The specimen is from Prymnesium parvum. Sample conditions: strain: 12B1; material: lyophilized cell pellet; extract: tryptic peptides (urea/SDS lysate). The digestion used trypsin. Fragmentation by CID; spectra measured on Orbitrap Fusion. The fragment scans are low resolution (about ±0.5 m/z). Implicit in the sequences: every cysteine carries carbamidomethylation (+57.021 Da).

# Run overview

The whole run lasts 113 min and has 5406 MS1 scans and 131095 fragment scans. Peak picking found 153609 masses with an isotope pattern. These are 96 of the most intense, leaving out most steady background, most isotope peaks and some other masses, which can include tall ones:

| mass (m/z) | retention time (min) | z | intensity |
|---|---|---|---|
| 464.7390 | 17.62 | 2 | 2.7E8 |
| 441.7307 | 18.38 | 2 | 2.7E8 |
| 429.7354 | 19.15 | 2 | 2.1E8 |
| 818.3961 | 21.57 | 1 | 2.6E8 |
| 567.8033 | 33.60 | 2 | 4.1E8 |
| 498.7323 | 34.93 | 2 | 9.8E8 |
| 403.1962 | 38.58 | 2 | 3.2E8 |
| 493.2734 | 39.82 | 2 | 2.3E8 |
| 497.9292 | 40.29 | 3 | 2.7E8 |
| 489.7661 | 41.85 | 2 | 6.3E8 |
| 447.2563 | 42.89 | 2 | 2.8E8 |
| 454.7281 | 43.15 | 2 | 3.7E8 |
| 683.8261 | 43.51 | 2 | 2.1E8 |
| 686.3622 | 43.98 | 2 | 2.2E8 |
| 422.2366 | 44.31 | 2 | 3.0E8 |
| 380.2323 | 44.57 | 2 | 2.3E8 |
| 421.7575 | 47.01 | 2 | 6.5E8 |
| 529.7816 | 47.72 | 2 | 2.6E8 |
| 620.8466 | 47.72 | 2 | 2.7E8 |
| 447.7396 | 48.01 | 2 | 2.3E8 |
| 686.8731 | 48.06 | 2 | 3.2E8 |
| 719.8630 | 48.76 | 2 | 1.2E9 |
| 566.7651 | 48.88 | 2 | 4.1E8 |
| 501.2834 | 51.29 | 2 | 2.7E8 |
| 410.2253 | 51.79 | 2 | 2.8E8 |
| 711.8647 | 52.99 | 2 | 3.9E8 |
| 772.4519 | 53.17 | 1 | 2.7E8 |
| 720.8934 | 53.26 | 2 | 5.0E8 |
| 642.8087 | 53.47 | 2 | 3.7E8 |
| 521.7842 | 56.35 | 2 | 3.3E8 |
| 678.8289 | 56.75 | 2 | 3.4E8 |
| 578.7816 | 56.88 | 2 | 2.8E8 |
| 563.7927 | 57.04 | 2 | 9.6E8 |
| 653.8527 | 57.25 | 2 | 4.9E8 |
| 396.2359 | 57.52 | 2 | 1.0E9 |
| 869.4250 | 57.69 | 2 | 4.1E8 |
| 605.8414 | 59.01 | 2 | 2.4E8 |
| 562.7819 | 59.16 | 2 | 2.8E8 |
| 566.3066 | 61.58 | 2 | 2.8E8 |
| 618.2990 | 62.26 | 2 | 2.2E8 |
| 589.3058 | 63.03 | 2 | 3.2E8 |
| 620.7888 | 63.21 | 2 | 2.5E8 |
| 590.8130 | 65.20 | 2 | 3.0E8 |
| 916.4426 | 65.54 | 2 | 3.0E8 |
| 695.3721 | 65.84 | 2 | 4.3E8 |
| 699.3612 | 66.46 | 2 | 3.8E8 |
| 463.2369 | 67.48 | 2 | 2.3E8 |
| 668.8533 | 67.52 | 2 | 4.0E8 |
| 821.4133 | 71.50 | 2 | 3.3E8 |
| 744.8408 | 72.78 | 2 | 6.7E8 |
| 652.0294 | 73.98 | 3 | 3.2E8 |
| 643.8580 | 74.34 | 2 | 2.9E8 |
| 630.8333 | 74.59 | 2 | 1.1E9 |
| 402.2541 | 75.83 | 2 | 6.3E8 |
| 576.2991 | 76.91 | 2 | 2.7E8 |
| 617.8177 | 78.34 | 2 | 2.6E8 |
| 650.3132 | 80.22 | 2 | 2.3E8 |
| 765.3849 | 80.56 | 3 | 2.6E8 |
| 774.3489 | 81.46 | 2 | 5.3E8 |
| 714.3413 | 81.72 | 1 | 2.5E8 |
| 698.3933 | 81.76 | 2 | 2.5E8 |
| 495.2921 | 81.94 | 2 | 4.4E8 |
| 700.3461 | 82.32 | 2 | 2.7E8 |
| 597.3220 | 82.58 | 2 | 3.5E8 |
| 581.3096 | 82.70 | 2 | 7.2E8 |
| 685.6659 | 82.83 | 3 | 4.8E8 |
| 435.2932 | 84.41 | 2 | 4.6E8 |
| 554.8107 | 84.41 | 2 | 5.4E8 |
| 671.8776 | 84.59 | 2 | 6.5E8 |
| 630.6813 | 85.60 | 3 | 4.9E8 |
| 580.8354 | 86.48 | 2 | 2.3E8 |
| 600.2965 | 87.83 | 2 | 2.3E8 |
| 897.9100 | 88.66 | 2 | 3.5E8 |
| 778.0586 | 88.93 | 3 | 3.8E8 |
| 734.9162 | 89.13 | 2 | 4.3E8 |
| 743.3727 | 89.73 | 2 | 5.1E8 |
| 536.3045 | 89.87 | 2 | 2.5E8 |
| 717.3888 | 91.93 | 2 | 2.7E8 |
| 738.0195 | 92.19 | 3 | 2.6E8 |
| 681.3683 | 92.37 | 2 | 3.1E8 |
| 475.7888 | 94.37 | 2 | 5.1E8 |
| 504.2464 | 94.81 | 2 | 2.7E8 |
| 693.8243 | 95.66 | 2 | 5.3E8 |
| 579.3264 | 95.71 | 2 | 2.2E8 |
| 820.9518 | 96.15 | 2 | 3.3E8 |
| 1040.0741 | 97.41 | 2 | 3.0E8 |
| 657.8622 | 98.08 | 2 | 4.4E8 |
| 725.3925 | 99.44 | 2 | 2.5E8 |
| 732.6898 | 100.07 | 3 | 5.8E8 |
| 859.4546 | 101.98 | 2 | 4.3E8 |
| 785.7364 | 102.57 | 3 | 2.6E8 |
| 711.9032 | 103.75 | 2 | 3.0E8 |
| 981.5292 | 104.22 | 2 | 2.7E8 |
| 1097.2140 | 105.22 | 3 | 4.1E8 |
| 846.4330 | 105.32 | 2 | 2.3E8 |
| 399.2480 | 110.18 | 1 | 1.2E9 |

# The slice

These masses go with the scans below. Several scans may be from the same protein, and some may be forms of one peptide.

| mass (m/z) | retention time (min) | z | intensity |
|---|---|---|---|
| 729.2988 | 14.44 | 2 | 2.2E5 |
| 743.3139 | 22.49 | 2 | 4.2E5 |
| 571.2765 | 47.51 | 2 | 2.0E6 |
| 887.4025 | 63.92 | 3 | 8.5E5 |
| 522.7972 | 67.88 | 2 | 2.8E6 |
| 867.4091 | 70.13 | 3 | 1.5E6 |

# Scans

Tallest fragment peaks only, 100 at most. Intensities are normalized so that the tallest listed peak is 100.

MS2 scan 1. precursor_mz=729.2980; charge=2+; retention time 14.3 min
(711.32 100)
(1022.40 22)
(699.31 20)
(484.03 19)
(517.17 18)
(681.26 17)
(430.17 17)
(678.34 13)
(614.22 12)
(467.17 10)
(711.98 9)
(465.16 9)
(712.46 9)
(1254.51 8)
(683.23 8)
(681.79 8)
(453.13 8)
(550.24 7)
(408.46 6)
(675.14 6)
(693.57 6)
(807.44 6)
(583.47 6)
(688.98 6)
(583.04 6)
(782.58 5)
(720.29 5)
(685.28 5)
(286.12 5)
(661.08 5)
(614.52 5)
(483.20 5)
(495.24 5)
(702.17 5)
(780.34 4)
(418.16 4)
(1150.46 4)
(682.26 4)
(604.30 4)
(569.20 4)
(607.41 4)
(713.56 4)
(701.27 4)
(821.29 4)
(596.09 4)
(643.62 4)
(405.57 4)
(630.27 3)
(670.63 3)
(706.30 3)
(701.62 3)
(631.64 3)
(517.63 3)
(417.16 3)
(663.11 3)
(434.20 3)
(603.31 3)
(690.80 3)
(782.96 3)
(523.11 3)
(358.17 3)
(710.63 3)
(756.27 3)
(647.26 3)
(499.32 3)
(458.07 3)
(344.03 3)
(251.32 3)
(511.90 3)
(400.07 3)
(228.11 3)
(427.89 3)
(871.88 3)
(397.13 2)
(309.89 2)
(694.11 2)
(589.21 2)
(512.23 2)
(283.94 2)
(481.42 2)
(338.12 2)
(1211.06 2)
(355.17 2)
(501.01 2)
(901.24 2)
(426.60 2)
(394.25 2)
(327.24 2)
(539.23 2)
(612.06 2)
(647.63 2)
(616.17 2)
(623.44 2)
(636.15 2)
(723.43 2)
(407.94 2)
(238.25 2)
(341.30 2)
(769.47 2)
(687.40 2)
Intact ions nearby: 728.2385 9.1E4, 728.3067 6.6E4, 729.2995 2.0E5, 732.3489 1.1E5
Rank 1: YSGGASQEQCADGK
ID confidence: 90%
Close rivals: -
From: a variant or close relative of Sulfotransferase domain-containing protein (AB1Y20_008806, A0AB34IUD0)
What each peak is: 1022.40 y9, 678.34 y6, 1254.51 b12, 550.24 y5, 807.44 y7, 495.24 a6, 780.34 b8, 418.16 b5-H2O, 1150.46 y11

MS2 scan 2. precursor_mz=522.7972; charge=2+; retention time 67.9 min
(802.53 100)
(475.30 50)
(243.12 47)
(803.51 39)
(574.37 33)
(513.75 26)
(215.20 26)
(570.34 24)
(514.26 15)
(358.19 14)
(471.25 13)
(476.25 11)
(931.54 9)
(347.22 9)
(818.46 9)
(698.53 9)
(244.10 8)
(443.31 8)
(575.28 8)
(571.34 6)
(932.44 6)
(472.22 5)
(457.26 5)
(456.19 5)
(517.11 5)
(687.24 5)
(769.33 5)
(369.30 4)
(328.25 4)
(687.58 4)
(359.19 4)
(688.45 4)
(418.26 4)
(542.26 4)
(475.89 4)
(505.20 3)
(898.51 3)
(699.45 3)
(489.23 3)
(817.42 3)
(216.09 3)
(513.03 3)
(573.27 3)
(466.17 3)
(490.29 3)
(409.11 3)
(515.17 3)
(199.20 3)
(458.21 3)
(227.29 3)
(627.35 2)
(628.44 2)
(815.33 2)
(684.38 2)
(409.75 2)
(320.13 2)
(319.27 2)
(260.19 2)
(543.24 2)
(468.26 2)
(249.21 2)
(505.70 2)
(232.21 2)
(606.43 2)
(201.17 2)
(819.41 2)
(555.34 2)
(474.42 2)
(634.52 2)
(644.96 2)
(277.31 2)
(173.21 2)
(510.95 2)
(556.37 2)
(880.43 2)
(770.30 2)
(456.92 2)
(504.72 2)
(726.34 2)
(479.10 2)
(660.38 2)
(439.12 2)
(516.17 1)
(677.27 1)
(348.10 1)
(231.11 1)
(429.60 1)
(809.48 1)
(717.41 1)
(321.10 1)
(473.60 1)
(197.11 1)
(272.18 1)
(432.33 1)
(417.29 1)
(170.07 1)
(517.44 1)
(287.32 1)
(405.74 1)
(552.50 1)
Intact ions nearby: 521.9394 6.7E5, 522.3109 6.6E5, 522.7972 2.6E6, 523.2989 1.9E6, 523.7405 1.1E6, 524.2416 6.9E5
Rank 1: IEDLVGASLK
ID confidence: 99%
Close rivals: -
From: Sulfotransferase domain-containing protein (AB1Y20_008806, A0AB34IUD0)
What each peak is: 802.53 y8, 475.30 y5, 243.12 b2, 803.51 y8 isotope, 574.37 y6, 513.75 prec-H2O++, 215.20 a2, 570.34 b5, 358.19 b3, 471.25 b4, 931.54 y9, 347.22 y3, 698.53 b7, 443.31 a4, 575.28 y6 isotope, 571.34 b5 isotope, 932.44 y9 isotope, 472.22 b4 isotope, 687.58 y7, 359.19 b3 isotope, 418.26 y4, 898.51 b9, 699.45 b7 isotope, 627.35 b6, 260.19 y2

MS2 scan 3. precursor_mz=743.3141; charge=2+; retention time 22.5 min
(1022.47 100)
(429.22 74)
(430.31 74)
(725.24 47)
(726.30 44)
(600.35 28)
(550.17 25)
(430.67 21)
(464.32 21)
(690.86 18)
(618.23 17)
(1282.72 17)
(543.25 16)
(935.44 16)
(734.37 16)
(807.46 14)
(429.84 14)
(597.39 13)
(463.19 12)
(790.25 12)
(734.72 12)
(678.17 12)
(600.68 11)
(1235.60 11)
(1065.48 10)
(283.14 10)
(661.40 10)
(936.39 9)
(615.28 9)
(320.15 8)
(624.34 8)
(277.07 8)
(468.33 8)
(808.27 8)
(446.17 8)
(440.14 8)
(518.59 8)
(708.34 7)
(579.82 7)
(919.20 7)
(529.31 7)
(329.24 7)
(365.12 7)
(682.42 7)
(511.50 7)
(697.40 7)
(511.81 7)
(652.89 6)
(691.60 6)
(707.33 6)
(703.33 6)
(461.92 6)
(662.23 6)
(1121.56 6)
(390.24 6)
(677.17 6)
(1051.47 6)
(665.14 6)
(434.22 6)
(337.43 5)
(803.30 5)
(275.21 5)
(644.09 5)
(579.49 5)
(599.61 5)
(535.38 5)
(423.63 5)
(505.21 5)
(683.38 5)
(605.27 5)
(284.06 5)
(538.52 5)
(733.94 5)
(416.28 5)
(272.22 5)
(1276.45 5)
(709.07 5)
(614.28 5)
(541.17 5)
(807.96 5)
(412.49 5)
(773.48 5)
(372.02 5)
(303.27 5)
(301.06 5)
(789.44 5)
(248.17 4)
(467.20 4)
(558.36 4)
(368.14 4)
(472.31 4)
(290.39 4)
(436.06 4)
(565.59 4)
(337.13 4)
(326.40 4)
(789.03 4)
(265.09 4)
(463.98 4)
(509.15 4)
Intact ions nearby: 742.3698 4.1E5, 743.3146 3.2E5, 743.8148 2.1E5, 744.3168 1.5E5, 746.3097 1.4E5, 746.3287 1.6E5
Rank 1: YSGGVSQEQCADGK
ID confidence: 99%
Close rivals: -
From: Sulfotransferase domain-containing protein (AB1Y20_008806, A0AB34IUD0)
What each peak is: 1022.47 y9, 550.17 y5, 464.32 b5, 618.23 y12++, 1282.72 b12, 935.44 y8, 734.37 prec-H2O++, 807.46 y7, 790.25 b8-H2O or y7-NH3, 678.17 y6, 1235.60 y12, 661.40 b7-H2O or y6-NH3, 446.17 b5-H2O, 365.12 b4, 1121.56 y10, 390.24 y4, 789.44 y7-H2O, 337.13 a4

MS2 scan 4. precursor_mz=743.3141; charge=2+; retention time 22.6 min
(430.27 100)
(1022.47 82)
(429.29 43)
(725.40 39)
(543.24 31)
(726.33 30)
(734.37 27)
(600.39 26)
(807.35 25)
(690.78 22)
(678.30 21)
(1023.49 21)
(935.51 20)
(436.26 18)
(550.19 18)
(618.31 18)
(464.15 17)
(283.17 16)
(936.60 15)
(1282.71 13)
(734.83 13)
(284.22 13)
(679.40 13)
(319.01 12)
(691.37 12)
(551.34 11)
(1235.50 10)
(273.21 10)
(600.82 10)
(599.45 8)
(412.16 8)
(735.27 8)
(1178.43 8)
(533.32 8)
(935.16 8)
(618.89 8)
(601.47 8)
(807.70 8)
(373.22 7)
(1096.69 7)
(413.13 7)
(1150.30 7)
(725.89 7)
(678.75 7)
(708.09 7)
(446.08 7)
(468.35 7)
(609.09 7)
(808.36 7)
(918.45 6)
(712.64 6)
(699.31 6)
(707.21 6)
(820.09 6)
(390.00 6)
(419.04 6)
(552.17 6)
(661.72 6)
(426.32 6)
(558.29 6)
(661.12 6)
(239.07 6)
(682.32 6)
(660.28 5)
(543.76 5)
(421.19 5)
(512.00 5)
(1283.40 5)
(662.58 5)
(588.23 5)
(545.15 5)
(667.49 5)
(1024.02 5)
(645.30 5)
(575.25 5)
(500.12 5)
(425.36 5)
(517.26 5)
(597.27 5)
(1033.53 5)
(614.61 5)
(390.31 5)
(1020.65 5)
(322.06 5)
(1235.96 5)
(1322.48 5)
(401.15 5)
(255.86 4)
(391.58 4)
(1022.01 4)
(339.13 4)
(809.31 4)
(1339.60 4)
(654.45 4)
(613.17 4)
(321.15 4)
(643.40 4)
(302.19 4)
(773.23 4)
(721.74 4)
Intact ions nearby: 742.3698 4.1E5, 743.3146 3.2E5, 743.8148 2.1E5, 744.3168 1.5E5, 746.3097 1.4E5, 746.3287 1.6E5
Same precursor as scan 3 and at about the same time. Recurring here: scan 3's y4, y5, y6, y7, y8, y9, y12 and y12++.
Rank 1: YSGGVSQEQCADGK
ID confidence: 99%
Close rivals: -
From: Sulfotransferase domain-containing protein (AB1Y20_008806, A0AB34IUD0)
What each peak is: 1022.47 y9, 734.37 prec-H2O++, 807.35 y7, 678.30 y6, 1023.49 y9 isotope, 935.51 y8, 436.26 a5, 550.19 y5, 618.31 y12++, 464.15 b5, 936.60 y8 isotope, 1282.71 b12, 319.01 y3, 1235.50 y12, 1178.43 y11, 533.32 b6-H2O or y5-NH3, 373.22 y4-NH3, 660.28 y6-H2O, 390.31 y4, 1339.60 b13, 302.19 y3-NH3

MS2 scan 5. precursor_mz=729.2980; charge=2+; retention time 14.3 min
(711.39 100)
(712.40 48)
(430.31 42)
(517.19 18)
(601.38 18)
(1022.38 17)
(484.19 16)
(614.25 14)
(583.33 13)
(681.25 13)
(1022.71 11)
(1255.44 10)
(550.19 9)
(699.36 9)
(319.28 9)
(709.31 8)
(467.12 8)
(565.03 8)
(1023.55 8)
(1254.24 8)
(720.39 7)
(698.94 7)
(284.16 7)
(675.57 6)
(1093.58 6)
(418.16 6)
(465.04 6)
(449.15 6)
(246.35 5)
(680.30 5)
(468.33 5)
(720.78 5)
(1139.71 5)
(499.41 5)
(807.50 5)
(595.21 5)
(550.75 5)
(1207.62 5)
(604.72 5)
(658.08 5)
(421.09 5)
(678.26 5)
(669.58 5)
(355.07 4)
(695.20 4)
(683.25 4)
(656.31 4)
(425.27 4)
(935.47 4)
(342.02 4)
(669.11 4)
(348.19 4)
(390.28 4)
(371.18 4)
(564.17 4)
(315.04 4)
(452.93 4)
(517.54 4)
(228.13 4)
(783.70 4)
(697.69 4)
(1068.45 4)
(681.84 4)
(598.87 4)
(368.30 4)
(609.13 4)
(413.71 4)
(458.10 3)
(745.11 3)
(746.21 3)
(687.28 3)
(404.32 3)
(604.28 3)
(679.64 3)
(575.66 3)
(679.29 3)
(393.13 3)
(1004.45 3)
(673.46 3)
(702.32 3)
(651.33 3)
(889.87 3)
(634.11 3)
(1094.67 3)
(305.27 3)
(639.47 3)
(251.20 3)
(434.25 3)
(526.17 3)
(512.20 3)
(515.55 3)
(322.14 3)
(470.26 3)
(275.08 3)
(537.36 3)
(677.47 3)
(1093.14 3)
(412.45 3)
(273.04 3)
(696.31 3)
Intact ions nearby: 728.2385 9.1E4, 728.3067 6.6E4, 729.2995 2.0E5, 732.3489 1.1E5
Same precursor as scan 1 and at about the same time. Recurring here: scan 1's y5, y6, y7 and y9.
Rank 1: YSGGASQEQCADGK
ID confidence: 90%
Close rivals: -
From: a variant or close relative of Sulfotransferase domain-containing protein (AB1Y20_008806, A0AB34IUD0)
What each peak is: 1022.38 y9, 550.19 y5, 319.28 y3, 1093.58 y10, 418.16 b5-H2O, 807.50 y7, 1207.62 y12, 678.26 y6, 935.47 y8, 390.28 y4, 1068.45 b10, 1004.45 y9-H2O, 651.33 b7, 1094.67 y10 isotope, 251.20 b2

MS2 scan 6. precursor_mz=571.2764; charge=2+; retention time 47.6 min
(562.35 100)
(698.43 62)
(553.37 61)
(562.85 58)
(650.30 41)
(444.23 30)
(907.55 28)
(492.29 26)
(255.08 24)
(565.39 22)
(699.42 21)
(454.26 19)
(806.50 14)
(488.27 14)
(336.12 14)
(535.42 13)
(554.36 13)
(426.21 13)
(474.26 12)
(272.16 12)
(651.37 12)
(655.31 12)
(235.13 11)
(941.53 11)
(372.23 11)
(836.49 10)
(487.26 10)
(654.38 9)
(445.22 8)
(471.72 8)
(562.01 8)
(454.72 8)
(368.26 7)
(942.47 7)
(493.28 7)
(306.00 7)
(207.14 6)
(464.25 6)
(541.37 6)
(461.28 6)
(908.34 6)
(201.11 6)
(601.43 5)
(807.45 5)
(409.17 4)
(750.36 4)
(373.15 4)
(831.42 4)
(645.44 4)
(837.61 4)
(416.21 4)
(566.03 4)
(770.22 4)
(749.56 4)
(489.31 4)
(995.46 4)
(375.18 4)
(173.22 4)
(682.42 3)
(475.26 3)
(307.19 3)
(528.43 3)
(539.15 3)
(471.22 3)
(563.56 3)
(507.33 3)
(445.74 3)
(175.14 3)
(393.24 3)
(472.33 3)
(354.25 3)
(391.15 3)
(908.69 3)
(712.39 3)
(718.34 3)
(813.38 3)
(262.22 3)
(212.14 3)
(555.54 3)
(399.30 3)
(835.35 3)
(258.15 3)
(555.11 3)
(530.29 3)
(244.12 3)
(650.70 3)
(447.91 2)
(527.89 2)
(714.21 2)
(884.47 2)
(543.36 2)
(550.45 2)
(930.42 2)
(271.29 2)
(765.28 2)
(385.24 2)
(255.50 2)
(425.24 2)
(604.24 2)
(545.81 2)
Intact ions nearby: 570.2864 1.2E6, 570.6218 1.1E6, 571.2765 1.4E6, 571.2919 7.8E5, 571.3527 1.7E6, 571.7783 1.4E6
Rank 1: AYTGVYDPAGK
ID confidence: 99%
Close rivals: -
From: Sulfotransferase domain-containing protein (AB1Y20_008806, A0AB34IUD0)
What each peak is: 562.35 prec-H2O++, 650.30 y6, 907.55 y9, 492.29 b5, 454.26 y9++, 806.50 y8, 336.12 b3, 474.26 b5-H2O, 655.31 b6, 235.13 b2, 372.23 y4, 487.26 y5, 493.28 b5 isotope, 207.14 a2, 807.45 y8 isotope, 995.46 b10, 475.26 b5-H2O isotope, 393.24 b4, 354.25 y4-H2O, 258.15 y3-NH3

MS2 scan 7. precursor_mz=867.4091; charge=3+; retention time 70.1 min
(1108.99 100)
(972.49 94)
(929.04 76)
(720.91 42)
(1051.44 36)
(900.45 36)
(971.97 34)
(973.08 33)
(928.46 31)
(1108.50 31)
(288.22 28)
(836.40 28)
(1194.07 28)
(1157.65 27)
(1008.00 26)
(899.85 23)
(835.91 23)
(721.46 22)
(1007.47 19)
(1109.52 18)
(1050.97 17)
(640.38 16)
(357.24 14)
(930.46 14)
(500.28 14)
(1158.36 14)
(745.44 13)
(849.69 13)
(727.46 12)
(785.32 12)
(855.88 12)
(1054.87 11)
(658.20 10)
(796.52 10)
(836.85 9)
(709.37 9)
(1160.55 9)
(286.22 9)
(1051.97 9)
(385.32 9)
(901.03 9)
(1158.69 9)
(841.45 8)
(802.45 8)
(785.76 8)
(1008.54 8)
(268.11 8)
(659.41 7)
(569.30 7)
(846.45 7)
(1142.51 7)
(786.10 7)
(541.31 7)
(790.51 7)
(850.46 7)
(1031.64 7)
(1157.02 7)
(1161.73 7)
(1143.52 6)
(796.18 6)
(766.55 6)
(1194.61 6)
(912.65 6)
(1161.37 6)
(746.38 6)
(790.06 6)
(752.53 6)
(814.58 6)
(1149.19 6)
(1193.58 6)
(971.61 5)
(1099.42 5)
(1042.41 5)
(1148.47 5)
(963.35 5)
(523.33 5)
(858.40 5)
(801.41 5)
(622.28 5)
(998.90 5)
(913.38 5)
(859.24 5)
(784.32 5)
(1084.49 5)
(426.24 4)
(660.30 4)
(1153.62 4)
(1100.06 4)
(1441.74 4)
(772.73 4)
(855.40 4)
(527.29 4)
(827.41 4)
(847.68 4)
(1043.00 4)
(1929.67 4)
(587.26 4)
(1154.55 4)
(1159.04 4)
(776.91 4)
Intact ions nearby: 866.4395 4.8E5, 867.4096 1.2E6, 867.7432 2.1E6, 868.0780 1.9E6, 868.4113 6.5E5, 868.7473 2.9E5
Rank 1: LTAVDSASGGATEPCVTHDASVADIR
ID confidence: 99%
Close rivals: -
From: a variant or close relative of Sulfotransferase domain-containing protein (AB1Y20_008806, A0AB34IUD0)
What each peak is: 1108.99 y22++, 720.91 y13++, 1051.44 y21++, 971.97 y19++, 928.46 y18++, 288.22 y2, 899.85 y17++, 835.91 y15++, 1007.47 y20++, 640.38 b7-H2O, 930.46 b11, 500.28 b5, 1158.36 y23++, 745.44 b8, 727.46 b8-H2O, 785.32 y14++, 1054.87 b22-H2O++, 658.20 b7, 709.37 b15++, 1160.55 b13, 286.22 b3, 385.32 b4, 841.45 b10-H2O, 802.45 b9, 268.11 b3-H2O, 569.30 b6-H2O, 846.45 y8, 1142.51 b13-H2O, 1031.64 b12, 1157.02 b24++, 1143.52 b13-H2O isotope, 1161.37 b13 isotope, 746.38 b8 isotope, 1193.58 y24++, 784.32 b9-H2O, 1084.49 y10, 587.26 b6

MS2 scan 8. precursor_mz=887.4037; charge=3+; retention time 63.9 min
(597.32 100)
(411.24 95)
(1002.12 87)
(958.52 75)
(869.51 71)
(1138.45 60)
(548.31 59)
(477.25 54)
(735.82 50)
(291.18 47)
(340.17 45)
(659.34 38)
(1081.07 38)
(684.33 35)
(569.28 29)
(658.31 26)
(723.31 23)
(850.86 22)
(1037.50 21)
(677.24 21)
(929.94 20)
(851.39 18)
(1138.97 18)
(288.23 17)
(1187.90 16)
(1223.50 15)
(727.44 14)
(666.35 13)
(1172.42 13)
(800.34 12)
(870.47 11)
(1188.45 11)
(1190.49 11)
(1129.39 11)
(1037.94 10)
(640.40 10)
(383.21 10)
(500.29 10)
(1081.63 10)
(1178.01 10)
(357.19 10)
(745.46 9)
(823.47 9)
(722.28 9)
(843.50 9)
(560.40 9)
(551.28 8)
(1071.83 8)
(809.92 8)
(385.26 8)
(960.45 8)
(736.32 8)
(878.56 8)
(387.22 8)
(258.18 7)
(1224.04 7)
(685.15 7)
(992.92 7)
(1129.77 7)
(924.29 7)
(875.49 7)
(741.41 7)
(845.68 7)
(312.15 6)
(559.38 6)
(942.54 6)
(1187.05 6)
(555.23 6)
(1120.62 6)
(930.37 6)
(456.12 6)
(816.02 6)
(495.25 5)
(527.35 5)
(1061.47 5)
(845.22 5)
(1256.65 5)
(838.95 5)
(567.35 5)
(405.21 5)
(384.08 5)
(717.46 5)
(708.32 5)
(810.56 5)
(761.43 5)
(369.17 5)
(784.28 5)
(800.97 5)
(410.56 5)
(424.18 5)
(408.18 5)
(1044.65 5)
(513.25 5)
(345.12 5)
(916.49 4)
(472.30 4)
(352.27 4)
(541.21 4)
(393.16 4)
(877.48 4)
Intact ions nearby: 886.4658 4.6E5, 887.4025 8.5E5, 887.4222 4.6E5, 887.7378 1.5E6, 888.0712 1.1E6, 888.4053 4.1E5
Rank 1: LTAVDSASGSATEPCVTHDASEADIR
ID confidence: 99%
Close rivals: -
From: Sulfotransferase domain-containing protein (AB1Y20_008806, A0AB34IUD0)
What each peak is: 1002.12 y19++, 958.52 y18++, 1138.45 y22++, 735.82 y13++, 1081.07 y21++, 569.28 b6-H2O, 658.31 b7, 850.86 y15++, 1037.50 y20++, 929.94 y17++, 288.23 y2, 1187.90 y23++, 1223.50 y24++, 800.34 y14++, 1190.49 b13, 1129.39 b23++ or y22-H2O++, 640.40 b7-H2O, 500.29 b5, 1178.01 b24-H2O++, 357.19 a4, 745.46 b8, 960.45 b11, 258.18 a3, 1187.05 b24++, 1061.47 b12, 761.43 y7

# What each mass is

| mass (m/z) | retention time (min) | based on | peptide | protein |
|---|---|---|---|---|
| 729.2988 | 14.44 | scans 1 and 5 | YSGGASQEQCADGK | a variant or close relative of Sulfotransferase domain-containing protein (A0AB34IUD0) |
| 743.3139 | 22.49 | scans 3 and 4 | YSGGVSQEQCADGK | Sulfotransferase domain-containing protein (A0AB34IUD0) |
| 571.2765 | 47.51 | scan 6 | AYTGVYDPAGK | Sulfotransferase domain-containing protein (A0AB34IUD0) |
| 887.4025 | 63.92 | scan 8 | LTAVDSASGSATEPCVTHDASEADIR | Sulfotransferase domain-containing protein (A0AB34IUD0) |
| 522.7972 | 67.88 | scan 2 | IEDLVGASLK | Sulfotransferase domain-containing protein (A0AB34IUD0) |
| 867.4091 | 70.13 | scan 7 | LTAVDSASGGATEPCVTHDASVADIR | a variant or close relative of Sulfotransferase domain-containing protein (A0AB34IUD0) |

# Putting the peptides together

- Scans 1, 2, 3, 4, 5, 6, 7 and 8: 6 peptides of Sulfotransferase domain-containing protein (AB1Y20_008806, A0AB34IUD0) or of its close relatives.